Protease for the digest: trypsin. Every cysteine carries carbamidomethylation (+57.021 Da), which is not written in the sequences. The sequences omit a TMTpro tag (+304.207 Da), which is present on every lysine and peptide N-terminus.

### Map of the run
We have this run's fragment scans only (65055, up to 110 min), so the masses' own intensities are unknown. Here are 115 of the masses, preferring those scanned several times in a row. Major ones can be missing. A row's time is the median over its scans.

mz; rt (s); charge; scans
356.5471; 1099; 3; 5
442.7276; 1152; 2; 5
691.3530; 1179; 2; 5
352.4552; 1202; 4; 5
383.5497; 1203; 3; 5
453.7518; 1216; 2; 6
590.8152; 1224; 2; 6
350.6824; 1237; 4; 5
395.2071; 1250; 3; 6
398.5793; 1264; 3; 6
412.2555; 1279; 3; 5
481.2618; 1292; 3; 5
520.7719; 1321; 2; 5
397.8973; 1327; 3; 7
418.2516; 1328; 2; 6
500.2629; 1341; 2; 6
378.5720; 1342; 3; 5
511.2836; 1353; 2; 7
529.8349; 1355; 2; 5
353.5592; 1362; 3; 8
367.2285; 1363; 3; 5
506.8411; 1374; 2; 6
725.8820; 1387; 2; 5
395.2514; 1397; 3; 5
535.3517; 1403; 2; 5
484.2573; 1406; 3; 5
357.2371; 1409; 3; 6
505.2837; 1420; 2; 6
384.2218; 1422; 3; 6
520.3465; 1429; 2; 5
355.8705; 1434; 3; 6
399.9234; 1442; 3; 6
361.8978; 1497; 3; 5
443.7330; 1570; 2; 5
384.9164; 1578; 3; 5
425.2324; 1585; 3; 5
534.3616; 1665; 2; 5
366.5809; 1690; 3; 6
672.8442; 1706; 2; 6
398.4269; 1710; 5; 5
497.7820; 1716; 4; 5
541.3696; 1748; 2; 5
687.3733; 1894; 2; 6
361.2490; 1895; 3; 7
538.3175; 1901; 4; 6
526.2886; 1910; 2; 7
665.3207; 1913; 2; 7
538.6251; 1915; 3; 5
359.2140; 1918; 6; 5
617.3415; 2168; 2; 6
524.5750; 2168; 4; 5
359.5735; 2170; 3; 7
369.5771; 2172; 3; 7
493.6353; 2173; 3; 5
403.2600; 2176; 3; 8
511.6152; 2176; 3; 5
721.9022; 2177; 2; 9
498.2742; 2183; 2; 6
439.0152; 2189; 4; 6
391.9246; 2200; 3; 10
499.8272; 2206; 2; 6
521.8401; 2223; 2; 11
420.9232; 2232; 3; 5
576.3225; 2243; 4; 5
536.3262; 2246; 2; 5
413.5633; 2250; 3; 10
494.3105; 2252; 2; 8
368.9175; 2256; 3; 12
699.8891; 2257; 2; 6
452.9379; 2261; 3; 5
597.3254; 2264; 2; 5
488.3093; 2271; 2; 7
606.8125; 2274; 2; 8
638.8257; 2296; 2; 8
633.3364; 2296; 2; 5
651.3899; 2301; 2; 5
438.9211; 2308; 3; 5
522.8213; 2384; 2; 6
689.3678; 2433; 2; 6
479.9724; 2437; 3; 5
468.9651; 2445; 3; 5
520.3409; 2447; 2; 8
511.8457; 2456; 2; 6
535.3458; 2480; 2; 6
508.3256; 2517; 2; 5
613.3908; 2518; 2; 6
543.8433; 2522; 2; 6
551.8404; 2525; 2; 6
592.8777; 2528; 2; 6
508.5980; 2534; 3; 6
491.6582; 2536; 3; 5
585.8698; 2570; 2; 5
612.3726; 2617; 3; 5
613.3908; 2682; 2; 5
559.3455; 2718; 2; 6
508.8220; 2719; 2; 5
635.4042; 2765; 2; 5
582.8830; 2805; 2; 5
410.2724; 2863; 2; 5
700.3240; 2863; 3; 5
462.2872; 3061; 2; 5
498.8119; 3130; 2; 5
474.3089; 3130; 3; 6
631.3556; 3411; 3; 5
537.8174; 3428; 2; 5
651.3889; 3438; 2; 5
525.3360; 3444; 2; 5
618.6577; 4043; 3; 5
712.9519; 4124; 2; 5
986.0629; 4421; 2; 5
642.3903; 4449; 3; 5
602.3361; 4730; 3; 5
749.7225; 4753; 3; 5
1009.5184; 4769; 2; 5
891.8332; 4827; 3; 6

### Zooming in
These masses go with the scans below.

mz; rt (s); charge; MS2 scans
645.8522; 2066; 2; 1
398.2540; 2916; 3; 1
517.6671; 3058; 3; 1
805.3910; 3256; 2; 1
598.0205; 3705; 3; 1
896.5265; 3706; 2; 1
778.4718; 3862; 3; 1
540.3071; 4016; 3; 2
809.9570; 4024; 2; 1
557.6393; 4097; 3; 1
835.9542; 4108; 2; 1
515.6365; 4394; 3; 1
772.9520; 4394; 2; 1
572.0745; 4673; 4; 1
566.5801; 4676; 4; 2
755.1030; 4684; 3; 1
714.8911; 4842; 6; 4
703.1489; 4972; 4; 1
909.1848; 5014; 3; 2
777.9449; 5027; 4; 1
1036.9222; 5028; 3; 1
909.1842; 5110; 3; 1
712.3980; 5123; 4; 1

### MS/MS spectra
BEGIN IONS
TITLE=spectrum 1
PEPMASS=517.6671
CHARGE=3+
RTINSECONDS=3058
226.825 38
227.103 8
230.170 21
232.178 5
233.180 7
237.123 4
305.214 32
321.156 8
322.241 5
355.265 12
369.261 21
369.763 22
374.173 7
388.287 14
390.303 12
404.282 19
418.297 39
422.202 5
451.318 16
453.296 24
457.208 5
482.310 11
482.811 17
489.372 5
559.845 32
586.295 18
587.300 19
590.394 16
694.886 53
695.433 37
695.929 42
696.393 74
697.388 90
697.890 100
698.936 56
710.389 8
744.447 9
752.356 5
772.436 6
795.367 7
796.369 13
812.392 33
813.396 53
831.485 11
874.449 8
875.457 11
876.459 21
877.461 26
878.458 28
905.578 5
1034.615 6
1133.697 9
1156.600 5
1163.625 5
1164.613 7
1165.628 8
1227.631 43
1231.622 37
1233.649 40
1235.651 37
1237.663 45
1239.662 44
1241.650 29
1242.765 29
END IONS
Match: IVEGQIRK
Confidence in the match: 90%
Fragment ions:
451.318 y1
905.578 y5
453.296 y5²⁺
1034.615 y6
1133.697 y7
418.297 b1
831.485 b5
590.394 y2-NH3
390.303 a1
489.372 a2
305.214 tag ion

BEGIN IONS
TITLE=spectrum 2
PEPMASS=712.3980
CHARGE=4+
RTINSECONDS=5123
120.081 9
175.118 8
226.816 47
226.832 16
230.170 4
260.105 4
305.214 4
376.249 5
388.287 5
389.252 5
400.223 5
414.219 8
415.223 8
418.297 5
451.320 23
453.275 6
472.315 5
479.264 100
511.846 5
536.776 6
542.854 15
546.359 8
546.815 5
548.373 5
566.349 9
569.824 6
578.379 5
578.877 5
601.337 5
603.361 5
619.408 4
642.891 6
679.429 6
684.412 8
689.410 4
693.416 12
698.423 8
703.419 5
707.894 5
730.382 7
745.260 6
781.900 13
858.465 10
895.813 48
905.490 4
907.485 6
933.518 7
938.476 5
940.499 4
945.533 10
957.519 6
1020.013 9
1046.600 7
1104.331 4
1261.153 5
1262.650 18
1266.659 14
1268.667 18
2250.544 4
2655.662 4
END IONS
Match: AKYIAETFLEDAREVNNVR
Confidence in the match: 99%
Fragment ions:
175.118 y1
601.337 y5
730.382 y6
957.519 y8
479.264 y8²⁺
536.776 y9²⁺
781.900 y13²⁺
938.476 y16²⁺
1020.013 y17²⁺
376.249 b1
542.854 b4²⁺
578.379 b5²⁺
642.891 b6²⁺
693.416 b7²⁺
945.533 b11²⁺
858.465 b17³⁺
940.499 y8-NH3
684.412 b7-H2O²⁺
707.894 prec-H2O⁴⁺
120.081 imm F
305.214 tag ion
578.877 b5²⁺ 13C

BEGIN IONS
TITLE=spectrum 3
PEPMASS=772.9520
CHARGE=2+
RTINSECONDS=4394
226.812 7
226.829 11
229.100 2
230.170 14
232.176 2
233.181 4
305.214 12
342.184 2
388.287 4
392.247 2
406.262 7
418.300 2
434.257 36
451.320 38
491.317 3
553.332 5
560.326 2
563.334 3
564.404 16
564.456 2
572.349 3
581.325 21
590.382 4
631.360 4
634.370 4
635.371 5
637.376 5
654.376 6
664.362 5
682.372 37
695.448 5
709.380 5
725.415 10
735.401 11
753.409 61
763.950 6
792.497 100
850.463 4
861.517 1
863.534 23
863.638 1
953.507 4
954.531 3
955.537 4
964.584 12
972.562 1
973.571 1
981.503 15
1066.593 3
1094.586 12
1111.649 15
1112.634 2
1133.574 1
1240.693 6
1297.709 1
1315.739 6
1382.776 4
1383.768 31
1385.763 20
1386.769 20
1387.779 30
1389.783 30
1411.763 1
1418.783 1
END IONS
Match: EFTAPMLK
Confidence in the match: 99%
Fragment ions:
451.320 y1
564.404 y2
695.448 y3
792.497 y4
863.534 y5
964.584 y6
1111.649 y7
434.257 b1
581.325 b2
682.372 b3
753.409 b4
850.463 b5
981.503 b6
1094.586 b7
664.362 b3-H2O
735.401 b4-H2O
406.262 a1
553.332 a2
654.376 a3
725.415 a4
953.507 a6
1066.593 a7
763.950 prec-H2O²⁺
229.100 internal PM
342.184 internal PML
305.214 tag ion

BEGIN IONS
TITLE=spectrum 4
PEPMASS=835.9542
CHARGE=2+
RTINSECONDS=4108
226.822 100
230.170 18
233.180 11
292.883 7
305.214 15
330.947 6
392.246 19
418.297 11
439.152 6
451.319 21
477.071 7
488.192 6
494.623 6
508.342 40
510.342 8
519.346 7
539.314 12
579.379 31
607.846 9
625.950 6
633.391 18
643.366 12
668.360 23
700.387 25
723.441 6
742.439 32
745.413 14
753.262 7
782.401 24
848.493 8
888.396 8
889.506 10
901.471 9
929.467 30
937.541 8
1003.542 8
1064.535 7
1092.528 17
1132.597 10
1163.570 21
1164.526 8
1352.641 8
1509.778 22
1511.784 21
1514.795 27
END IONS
Match: SFENFYAGK
Confidence in the match: 99%
Fragment ions:
451.319 y1
508.342 y2
579.379 y3
742.439 y4
889.506 y5
1003.542 y6
1132.597 y7
392.246 b1
539.314 b2
668.360 b3
782.401 b4
929.467 b5
1092.528 b6
1163.570 b7
901.471 a5
1064.535 a6
305.214 tag ion

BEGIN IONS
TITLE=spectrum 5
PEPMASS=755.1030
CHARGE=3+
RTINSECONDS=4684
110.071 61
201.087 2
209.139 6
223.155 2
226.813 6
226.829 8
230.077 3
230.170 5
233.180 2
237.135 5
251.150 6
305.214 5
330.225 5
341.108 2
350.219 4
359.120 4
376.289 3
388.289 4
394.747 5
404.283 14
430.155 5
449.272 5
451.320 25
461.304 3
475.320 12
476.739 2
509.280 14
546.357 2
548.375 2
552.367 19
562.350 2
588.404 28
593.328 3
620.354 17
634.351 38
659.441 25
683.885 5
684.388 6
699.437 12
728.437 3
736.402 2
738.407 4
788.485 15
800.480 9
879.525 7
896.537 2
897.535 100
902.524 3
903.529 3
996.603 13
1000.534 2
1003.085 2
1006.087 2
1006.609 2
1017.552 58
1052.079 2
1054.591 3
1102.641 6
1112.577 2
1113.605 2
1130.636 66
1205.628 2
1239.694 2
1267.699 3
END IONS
Match: VALAENDLHVPTFTK
Confidence in the match: 99%
Fragment ions:
451.320 y1
552.367 y2
699.437 y3
350.219 y3²⁺
800.480 y4
897.535 y5
449.272 y5²⁺
996.603 y6
738.407 y10²⁺
404.283 b1
475.320 b2
588.404 b3
659.441 b4
788.485 b5
902.524 b6
1017.552 b7
1130.636 b8
1267.699 b9
634.351 b9²⁺
683.885 b10²⁺
879.525 y5-H2O
1000.534 b7-NH3
1113.605 b8-NH3
376.289 a1
1102.641 a8
1239.694 a9
201.087 internal AE
209.139 internal HV-CO
223.155 internal LH-CO
230.077 internal ND
237.135 internal HV
251.150 internal LH
341.108 internal END-H2O
359.120 internal END
430.155 internal AEND
110.071 imm H
305.214 tag ion
684.388 b10²⁺ 13C
903.529 b6 13C

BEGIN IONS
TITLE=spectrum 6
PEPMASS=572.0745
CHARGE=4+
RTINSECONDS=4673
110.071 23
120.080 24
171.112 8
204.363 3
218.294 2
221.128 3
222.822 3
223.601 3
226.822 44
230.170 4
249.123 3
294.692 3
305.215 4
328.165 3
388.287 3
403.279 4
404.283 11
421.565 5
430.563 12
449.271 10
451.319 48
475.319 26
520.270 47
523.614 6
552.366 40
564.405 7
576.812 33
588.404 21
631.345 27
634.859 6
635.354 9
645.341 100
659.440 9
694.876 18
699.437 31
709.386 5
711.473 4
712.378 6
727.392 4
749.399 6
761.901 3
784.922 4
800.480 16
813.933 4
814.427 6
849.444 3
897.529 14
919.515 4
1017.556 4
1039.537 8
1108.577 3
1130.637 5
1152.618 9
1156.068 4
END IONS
Against scan 5, this peptide measures about 21.98 Da heavier. Shared peaks include that scan's b3, b4, y1, y2, y3, y4, y5 and y5²⁺. Shifted by that mass, divided by the ion's charge: that scan's b7 to 1039.537, b8 to 1152.618, b9²⁺ to 645.341, b10²⁺ to 694.876, y10²⁺ to 749.399.
Match: VALAENDLHVPTFTK and a sodium ion in place of a proton (+21.982 Da), position not fixed by the fragments
Confidence in the match: 90%
Fragment ions:
451.319 y1
552.366 y2
699.437 y3
800.480 y4
897.529 y5
449.271 y5²⁺
749.399 y10²⁺
849.444 y12²⁺
404.283 b1
475.319 b2
588.404 b3
659.440 b4
1039.537 b7
1152.618 b8
645.341 b9²⁺
694.876 b10²⁺
784.922 b12-H2O²⁺
221.128 internal TF-CO
249.123 internal TF
110.071 imm H
120.080 imm F
305.215 tag ion

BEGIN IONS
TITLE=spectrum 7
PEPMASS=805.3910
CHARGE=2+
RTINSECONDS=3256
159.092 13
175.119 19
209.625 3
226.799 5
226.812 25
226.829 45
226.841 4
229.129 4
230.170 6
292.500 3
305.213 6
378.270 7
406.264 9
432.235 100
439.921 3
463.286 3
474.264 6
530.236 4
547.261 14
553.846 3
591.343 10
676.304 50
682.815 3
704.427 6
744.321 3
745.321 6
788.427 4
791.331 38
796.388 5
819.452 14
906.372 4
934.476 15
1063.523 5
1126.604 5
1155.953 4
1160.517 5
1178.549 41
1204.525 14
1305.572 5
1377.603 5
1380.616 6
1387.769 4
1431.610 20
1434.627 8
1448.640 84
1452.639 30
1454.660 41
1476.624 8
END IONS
Match: TGQLDDEDWAR
Confidence in the match: 99%
Fragment ions:
175.119 y1
432.235 y3
547.261 y4
676.304 y5
791.331 y6
1204.525 y10
406.264 b1
463.286 b2
591.343 b3
704.427 b4
819.452 b5
934.476 b6
1063.523 b7
1178.549 b8
229.129 y2-NH3
530.236 y4-NH3
378.270 a1
796.388 prec-H2O²⁺
159.092 imm W
305.213 tag ion

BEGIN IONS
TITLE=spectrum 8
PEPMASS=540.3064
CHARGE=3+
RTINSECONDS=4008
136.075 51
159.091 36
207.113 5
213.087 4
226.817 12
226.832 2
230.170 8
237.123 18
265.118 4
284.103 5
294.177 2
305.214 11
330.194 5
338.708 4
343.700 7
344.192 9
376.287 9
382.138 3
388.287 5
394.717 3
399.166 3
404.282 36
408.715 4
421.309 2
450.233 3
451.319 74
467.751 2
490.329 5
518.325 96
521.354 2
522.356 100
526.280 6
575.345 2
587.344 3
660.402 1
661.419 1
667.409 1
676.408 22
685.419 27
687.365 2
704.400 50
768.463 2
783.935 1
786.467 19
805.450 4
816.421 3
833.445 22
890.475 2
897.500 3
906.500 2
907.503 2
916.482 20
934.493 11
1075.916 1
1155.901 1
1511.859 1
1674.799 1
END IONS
Match: VNWETYAK
Confidence in the match: 99%
Fragment ions:
451.319 y1
522.356 y2
685.419 y3
786.467 y4
404.282 b1
518.325 b2
704.400 b3
833.445 b4
934.493 b5
667.409 y3-H2O
768.463 y4-H2O
897.500 y5-H2O
816.421 b4-NH3
916.482 b5-H2O
376.287 a1
490.329 a2
676.408 a3
805.450 a4
906.500 a5
237.123 internal TY-CO
265.118 internal TY
136.075 imm Y
159.091 imm W
305.214 tag ion
907.503 a5 13C

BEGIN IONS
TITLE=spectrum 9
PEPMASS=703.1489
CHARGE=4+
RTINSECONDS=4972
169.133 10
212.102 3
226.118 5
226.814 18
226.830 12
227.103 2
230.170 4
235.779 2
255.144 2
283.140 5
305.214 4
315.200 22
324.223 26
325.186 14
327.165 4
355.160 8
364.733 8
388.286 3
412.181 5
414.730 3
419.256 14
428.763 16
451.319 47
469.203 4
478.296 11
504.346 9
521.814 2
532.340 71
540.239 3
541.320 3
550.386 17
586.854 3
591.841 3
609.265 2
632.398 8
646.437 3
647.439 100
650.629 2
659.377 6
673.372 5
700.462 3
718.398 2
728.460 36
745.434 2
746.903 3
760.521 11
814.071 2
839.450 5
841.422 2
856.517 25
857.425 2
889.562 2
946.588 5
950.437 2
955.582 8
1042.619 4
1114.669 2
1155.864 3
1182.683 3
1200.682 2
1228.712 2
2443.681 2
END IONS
Match: NIPVQVSGTYFAGGPAGELPVK
Confidence in the match: 99%
Fragment ions:
451.319 y1
550.386 y2
647.439 y3
324.223 y3²⁺
760.521 y4
889.562 y5
946.588 y6
1114.669 y8
1228.712 y10
419.256 b1
532.340 b2
728.460 b4
856.517 b5
955.582 b6
1042.619 b7
1200.682 b9
1182.683 b9-H2O
504.346 a2
700.462 a4
212.102 internal GGP
226.118 internal GPA
283.140 internal AGGP
325.186 internal PVQ
355.160 internal PAGE
469.203 internal GTYF
305.214 tag ion

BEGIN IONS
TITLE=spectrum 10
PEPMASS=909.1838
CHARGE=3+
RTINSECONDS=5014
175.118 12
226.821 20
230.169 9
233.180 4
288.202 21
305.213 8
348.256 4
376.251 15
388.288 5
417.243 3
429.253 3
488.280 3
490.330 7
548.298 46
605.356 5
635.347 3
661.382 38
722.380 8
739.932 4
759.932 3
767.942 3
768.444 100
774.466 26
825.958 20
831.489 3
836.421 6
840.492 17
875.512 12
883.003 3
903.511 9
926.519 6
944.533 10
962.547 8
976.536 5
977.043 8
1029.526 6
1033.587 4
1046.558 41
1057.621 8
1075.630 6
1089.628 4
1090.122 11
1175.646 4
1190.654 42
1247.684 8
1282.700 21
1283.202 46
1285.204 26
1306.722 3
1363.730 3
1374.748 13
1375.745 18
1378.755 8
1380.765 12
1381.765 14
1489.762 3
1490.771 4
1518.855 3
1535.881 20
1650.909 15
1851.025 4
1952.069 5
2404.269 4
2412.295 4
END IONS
Match: AGDIITSLN(+0.98)GKPLNSFAELR
Confidence in the match: 99%
Fragment ions:
175.118 y1
288.202 y2
417.243 y3
488.280 y4
635.347 y5
722.380 y6
836.421 y7
1046.558 y9
739.932 y10²⁺
1535.881 y11
768.444 y11²⁺
1650.909 y12
825.958 y12²⁺
1851.025 y14
1952.069 y15
976.536 y15²⁺
1089.628 y17²⁺
1175.646 y19²⁺
376.251 b1
548.298 b3
661.382 b4
774.466 b5
875.512 b6
962.547 b7
1075.630 b8
1190.654 b9
1247.684 b10
840.492 b11²⁺
1029.526 y9-NH3
1518.855 y11-NH3
759.932 y11-NH3²⁺
944.533 b7-H2O
1057.621 b8-H2O
831.489 b11-H2O²⁺
348.256 a1
903.511 prec-NH3³⁺
490.330 internal GK
605.356 internal N(+0.98)GK
305.213 tag ion
977.043 y15²⁺ 13C

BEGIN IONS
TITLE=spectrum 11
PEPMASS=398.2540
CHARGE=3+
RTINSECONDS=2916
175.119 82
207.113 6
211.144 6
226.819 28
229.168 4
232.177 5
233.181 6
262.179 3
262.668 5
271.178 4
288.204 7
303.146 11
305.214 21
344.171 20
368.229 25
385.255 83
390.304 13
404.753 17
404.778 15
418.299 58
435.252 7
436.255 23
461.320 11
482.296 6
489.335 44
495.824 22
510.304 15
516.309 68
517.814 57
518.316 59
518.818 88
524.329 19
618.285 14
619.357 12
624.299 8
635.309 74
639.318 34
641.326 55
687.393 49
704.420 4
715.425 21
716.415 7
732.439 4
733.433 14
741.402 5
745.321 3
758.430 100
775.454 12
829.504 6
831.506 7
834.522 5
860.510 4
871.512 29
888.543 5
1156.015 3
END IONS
Match: LAYRPLR
Confidence in the match: 98%
Fragment ions:
175.119 y1
288.204 y2
385.255 y3
271.178 y4²⁺
704.420 y5
775.454 y6
418.299 b1
489.335 b2
404.753 b4²⁺
368.229 y3-NH3
524.329 y4-NH3
262.668 y4-NH3²⁺
687.393 y5-NH3
758.430 y6-NH3
390.304 a1
211.144 internal PL
305.214 tag ion

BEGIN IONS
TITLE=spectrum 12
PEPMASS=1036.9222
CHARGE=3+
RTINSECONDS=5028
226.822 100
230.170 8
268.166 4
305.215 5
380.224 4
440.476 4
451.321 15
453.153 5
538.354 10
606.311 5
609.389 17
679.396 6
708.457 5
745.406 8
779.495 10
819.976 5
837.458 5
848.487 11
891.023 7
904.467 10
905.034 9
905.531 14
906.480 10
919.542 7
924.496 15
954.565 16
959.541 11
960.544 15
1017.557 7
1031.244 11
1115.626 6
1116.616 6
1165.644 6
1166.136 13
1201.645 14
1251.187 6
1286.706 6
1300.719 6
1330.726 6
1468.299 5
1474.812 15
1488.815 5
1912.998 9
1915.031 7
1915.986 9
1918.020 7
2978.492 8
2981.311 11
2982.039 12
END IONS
Match: GALALVERNEAPLGIVYGSDAVASK
Confidence in the match: 90%
Fragment ions:
451.321 y1
538.354 y2
609.389 y3
708.457 y4
779.495 y5
1201.645 y9
1300.719 y10
679.396 b10²⁺
819.976 b13²⁺
848.487 b14²⁺
905.034 b15²⁺
954.565 b16²⁺
1165.644 b20²⁺
1031.244 prec-NH3³⁺
268.166 internal PLG
305.215 tag ion
905.531 b15²⁺ 13C
1166.136 b20²⁺ 13C

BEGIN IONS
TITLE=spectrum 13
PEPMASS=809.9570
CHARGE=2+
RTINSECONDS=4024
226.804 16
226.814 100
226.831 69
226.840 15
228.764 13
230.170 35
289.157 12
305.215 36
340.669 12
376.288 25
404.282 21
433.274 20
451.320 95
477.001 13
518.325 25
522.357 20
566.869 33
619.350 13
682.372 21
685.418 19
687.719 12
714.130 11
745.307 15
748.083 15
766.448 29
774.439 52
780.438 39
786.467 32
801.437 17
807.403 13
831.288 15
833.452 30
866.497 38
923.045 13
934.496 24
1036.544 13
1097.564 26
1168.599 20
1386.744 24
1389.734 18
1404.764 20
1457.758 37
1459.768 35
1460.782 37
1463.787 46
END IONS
The same neutral mass as scan 8, at another charge and at about the same time. Shared peaks include that scan's b1, b2, b4, b5, y1, y2, y3 and y4.
Match: VNWETYAK
Confidence in the match: 99%
Fragment ions:
451.320 y1
522.357 y2
685.418 y3
786.467 y4
404.282 b1
518.325 b2
833.452 b4
934.496 b5
1097.564 b6
1168.599 b7
376.288 a1
801.437 prec-NH3²⁺
305.215 tag ion

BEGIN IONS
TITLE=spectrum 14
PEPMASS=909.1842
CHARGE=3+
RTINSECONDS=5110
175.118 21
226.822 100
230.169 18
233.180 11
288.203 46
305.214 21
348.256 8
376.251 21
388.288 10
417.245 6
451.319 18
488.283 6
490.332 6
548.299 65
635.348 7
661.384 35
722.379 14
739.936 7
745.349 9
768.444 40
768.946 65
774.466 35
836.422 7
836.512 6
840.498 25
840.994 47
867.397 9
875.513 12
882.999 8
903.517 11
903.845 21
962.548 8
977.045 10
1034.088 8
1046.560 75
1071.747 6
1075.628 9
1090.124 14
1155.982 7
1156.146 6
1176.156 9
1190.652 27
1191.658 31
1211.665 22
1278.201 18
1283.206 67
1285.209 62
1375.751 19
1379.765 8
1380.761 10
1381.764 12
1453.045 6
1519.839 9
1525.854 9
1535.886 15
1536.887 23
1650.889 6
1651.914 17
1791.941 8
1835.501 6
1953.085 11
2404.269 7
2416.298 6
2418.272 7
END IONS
The same precursor as scan 10, but 2 min later. Recurring here: scan 10's y4, y5, y6, y7, y9, y10²⁺, y11 and y11²⁺.
Match: AGDIITSLN(+0.98)GKPLNSFAELR
Confidence in the match: 99%
Fragment ions:
175.118 y1
288.203 y2
417.245 y3
488.283 y4
635.348 y5
722.379 y6
836.422 y7
1046.560 y9
739.936 y10²⁺
1535.886 y11
768.444 y11²⁺
376.251 b1
548.299 b3
661.384 b4
774.466 b5
875.513 b6
962.548 b7
1075.628 b8
1190.652 b9
840.498 b11²⁺
348.256 a1
903.517 prec-NH3³⁺
305.214 tag ion
768.946 y11²⁺ 13C
840.994 b11²⁺ 13C
903.845 prec-NH3³⁺ 13C
1191.658 b9 13C
1536.887 y11 13C

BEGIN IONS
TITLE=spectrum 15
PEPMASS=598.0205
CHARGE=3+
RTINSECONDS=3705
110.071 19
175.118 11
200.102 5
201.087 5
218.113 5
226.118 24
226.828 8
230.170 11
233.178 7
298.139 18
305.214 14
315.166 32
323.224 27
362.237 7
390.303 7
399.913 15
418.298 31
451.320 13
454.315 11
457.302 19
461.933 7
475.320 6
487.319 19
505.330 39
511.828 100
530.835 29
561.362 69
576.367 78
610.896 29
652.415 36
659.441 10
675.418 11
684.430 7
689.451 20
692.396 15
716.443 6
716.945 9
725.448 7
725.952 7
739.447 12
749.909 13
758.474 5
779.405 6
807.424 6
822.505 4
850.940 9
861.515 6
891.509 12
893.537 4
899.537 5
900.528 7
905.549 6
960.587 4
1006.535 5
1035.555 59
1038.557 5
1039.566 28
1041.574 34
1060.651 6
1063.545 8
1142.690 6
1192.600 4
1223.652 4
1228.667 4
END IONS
Match: GIKDVVT(+27.99)QPQA
Confidence in the match: 90%
Fragment ions:
218.113 y2
315.166 y3
362.237 b1
475.320 b2
454.315 b3²⁺
511.828 b4²⁺
561.362 b5²⁺
610.896 b6²⁺
675.418 b7²⁺
739.447 b8²⁺
200.102 y2-H2O
201.087 y2-NH3
298.139 y3-NH3
305.214 tag ion

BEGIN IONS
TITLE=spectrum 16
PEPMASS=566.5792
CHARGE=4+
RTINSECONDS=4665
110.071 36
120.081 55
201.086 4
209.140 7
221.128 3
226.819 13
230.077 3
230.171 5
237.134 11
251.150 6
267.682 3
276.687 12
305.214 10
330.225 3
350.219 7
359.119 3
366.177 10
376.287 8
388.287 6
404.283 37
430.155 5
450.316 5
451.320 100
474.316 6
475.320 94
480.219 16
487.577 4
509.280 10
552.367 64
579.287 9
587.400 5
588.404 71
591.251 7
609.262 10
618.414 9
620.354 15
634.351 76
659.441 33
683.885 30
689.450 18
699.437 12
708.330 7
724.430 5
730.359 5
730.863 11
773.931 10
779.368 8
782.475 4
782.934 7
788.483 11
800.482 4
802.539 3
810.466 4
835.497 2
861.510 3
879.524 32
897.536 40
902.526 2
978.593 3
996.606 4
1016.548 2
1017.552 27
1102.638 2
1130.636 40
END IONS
The same neutral mass as scan 5, in a different charge state and at about the same time. Recurring here: that scan's b10²⁺, y1, y2, y3, y3²⁺, y4, y5 and y6.
Match: VALAENDLHVPTFTK
Confidence in the match: 99%
Fragment ions:
451.320 y1
552.367 y2
276.687 y2²⁺
699.437 y3
350.219 y3²⁺
800.482 y4
897.536 y5
996.606 y6
404.283 b1
475.320 b2
588.404 b3
659.441 b4
788.483 b5
902.526 b6
1017.552 b7
1130.636 b8
634.351 b9²⁺
683.885 b10²⁺
782.934 b12²⁺
267.682 y2-H2O²⁺
782.475 y4-H2O
879.524 y5-H2O
978.593 y6-H2O
773.931 b12-H2O²⁺
376.287 a1
1102.638 a8
201.086 internal AE
209.140 internal HV-CO
230.077 internal ND
237.134 internal HV
251.150 internal LH
359.119 internal END
366.177 internal DLH
430.155 internal AEND
480.219 internal NDLH
110.071 imm H
120.081 imm F
305.214 tag ion

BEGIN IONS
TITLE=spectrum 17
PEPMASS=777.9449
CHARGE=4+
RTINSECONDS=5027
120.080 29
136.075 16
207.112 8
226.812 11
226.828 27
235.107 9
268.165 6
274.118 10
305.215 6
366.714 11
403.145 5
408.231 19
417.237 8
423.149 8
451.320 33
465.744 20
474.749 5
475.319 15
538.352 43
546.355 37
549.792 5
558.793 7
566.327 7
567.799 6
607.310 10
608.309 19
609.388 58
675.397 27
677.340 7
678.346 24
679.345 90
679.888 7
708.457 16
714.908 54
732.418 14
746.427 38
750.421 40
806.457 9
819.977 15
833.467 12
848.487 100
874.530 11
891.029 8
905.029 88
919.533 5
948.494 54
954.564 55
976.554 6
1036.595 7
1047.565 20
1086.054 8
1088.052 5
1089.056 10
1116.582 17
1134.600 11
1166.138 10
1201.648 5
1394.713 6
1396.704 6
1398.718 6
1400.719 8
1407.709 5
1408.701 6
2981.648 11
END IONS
Same neutral mass as scan 12, in a different charge state and at about the same time. Shared peaks include scan 12's b13²⁺, b14²⁺, b15²⁺, b16²⁺, y1, y2, y3 and y4.
Match: GALALVERNEAPLGIVYGSDAVASK
Confidence in the match: 90%
Fragment ions:
451.320 y1
538.352 y2
609.388 y3
708.457 y4
546.355 b3
714.908 b11²⁺
819.977 b13²⁺
848.487 b14²⁺
905.029 b15²⁺
954.564 b16²⁺
268.165 internal PLG
423.149 internal YGSD
136.075 imm Y
305.215 tag ion

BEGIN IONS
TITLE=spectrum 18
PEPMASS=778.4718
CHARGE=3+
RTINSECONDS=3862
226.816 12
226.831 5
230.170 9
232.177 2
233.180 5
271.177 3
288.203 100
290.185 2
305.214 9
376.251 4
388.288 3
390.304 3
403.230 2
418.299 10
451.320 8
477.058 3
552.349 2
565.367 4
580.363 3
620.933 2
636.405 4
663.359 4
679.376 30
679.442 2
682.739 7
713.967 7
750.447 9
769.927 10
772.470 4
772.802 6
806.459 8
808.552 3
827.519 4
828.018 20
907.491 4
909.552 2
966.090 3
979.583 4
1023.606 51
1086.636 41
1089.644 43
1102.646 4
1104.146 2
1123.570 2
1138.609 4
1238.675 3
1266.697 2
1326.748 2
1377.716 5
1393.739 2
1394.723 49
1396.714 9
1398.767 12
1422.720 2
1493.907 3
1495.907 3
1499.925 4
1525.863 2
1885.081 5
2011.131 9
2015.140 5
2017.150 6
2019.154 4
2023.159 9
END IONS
Match: AKKGELDYLDLR
Confidence in the match: 50%
Other candidates: AKKGELDYIDLR [50%]
I/L variants: identical fragment masses.
Fragment ions (best match):
288.203 y2
403.230 y3
679.376 y5
907.491 y7
1525.863 y10
979.583 y11²⁺
376.251 b1
808.552 b2
620.933 b3²⁺
713.967 b5²⁺
828.018 b7²⁺
909.552 b8²⁺
966.090 b9²⁺
1023.606 b10²⁺
271.177 y2-NH3
772.470 prec-H2O³⁺
772.802 prec-NH3³⁺
305.214 tag ion

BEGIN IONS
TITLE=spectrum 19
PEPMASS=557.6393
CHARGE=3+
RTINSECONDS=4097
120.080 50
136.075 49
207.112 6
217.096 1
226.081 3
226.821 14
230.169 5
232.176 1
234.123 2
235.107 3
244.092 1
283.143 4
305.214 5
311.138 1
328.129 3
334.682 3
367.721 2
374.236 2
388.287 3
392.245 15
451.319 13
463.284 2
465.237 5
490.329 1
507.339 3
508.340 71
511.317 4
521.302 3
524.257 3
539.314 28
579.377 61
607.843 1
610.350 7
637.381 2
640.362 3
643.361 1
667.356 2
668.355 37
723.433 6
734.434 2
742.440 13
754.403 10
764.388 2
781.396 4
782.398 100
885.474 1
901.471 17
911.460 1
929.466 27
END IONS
The same neutral mass as scan 4, in a different charge state and at about the same time. Recurring here: scan 4's b2, b3, b4, b5, y1, y2, y3 and y4.
Match: SFENFYAGK
Confidence in the match: 99%
Fragment ions:
451.319 y1
508.340 y2
579.377 y3
742.440 y4
392.245 b1
539.314 b2
668.355 b3
782.398 b4
929.466 b5
490.329 y2-H2O
521.302 b2-H2O
764.388 b4-H2O
911.460 b5-H2O
511.317 a2
640.362 a3
754.403 a4
901.471 a5
207.112 internal YA-CO
226.081 internal EN-H2O
235.107 internal YA
244.092 internal EN
283.143 internal FY-CO
311.138 internal FY
120.080 imm F
136.075 imm Y
305.214 tag ion
Apparently also in the isolation window: GTFLVNPEGK, charge 3, m/z 557.33; its peaks: b2 463.284, b3 610.350, y3 637.381, b4 723.433, y4 734.434

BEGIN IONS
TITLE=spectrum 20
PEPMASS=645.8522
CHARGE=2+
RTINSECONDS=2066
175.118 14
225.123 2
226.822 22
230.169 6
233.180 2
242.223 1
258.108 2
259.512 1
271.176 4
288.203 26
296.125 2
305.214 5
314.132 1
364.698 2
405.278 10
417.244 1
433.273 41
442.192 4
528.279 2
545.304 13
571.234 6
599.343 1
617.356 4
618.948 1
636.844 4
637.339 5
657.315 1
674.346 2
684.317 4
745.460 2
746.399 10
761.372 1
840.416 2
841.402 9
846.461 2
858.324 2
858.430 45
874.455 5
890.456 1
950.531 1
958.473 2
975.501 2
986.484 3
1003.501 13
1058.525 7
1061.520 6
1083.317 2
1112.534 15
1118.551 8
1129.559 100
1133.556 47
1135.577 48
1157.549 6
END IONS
Match: QPSEQELR
Confidence in the match: 99%
Fragment ions:
175.118 y1
288.203 y2
417.244 y3
545.304 y4
674.346 y5
761.372 y6
858.430 y7
433.273 b1
617.356 b3
746.399 b4
874.455 b5
1003.501 b6
271.176 y2-NH3
528.279 y4-NH3
657.315 y5-NH3
840.416 y7-H2O
841.402 y7-NH3
599.343 b3-H2O
405.278 a1
846.461 a5
975.501 a6
636.844 prec-H2O²⁺
637.339 prec-NH3²⁺
258.108 internal EQ
296.125 internal PSE-H2O
314.132 internal PSE
442.192 internal PSEQ
571.234 internal PSEQE
684.317 internal PSEQEL
305.214 tag ion

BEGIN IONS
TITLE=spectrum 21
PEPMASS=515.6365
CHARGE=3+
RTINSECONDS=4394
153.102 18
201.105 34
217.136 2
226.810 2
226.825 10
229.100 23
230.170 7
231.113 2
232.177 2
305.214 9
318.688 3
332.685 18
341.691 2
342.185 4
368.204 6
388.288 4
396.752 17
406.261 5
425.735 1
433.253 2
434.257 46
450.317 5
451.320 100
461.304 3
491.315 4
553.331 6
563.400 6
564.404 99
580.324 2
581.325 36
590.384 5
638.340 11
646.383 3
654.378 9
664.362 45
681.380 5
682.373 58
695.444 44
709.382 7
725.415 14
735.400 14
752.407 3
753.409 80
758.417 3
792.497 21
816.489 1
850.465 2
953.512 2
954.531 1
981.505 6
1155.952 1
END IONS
The same neutral mass as scan 3, in a different charge state and at about the same time. The peaks in common include that scan's b3, b4, b5, b6, y1, y2, y3 and y4.
Match: EFTAPMLK
Confidence in the match: 99%
Fragment ions:
451.320 y1
564.404 y2
695.444 y3
792.497 y4
396.752 y4²⁺
434.257 b1
581.325 b2
682.373 b3
753.409 b4
850.465 b5
981.505 b6
664.362 b3-H2O
735.400 b4-H2O
406.261 a1
553.331 a2
654.378 a3
725.415 a4
953.512 a6
201.105 internal PM-CO
229.100 internal PM
342.185 internal PML
305.214 tag ion

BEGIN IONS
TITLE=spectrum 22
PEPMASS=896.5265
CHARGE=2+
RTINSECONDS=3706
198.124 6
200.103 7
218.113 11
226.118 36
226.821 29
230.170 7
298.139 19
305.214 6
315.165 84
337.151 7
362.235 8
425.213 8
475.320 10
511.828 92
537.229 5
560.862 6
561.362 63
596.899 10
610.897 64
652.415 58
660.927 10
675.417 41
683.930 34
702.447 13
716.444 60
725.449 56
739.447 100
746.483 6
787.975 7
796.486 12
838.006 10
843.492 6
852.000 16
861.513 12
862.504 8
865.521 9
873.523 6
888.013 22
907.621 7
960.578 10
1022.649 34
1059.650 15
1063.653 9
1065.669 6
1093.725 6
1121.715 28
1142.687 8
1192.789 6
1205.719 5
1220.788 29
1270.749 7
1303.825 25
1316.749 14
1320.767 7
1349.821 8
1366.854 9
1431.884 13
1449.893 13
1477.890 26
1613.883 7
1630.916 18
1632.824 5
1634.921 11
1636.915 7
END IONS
The same neutral mass as scan 15, in a different charge state and at about the same time. Shared peaks include that scan's b1, b2, b5²⁺, b6²⁺, b7²⁺, b8²⁺, y2 and y3.
Match: GIKDVVT(+27.99)QPQA
Confidence in the match: 90%
Fragment ions:
218.113 y2
315.165 y3
362.235 b1
475.320 b2
907.621 b3
1022.649 b4
1121.715 b5
561.362 b5²⁺
1220.788 b6
610.897 b6²⁺
1349.821 b7
675.417 b7²⁺
1477.890 b8
739.447 b8²⁺
787.975 b9²⁺
852.000 b10²⁺
200.103 y2-H2O
298.139 y3-NH3
425.213 y4-H2O
843.492 b10-NH3²⁺
1093.725 a5
1192.789 a6
1449.893 a8
888.013 prec-NH3²⁺
198.124 internal QP-CO
226.118 internal QP
305.214 tag ion

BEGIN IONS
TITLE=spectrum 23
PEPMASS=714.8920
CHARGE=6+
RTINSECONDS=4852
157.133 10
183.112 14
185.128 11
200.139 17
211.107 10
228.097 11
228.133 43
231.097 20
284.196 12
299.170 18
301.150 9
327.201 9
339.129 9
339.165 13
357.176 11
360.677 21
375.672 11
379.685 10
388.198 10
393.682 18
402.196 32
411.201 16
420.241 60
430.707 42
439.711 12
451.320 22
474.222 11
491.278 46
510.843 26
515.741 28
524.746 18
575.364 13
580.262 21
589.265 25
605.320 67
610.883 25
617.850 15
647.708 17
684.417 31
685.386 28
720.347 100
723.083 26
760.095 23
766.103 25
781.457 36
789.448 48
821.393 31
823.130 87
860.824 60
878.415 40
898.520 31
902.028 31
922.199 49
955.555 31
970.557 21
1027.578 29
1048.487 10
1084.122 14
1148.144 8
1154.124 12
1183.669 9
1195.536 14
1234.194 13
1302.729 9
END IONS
Match: not identified

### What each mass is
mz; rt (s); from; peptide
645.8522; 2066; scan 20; QPSEQELR
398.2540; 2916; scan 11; LAYRPLR
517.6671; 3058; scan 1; IVEGQIRK
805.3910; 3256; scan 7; TGQLDDEDWAR
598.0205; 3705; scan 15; GIKDVVT(+27.99)QPQA
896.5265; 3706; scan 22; GIKDVVT(+27.99)QPQA
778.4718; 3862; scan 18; AKKGELDYLDLR (I or L uncertain)
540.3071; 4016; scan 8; VNWETYAK
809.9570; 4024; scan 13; VNWETYAK
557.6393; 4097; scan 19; SFENFYAGK
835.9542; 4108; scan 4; SFENFYAGK
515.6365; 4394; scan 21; EFTAPMLK
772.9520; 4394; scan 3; EFTAPMLK
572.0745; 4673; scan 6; VALAENDLHVPTFTK with a sodium ion in place of a proton (+21.982 Da); the site is not settled
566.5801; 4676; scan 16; VALAENDLHVPTFTK
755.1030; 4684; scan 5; VALAENDLHVPTFTK
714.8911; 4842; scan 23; unlabelled
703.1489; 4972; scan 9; NIPVQVSGTYFAGGPAGELPVK
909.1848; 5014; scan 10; AGDIITSLN(+0.98)GKPLNSFAELR
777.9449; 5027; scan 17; GALALVERNEAPLGIVYGSDAVASK
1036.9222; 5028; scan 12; GALALVERNEAPLGIVYGSDAVASK
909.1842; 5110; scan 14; AGDIITSLN(+0.98)GKPLNSFAELR
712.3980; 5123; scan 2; AKYIAETFLEDAREVNNVR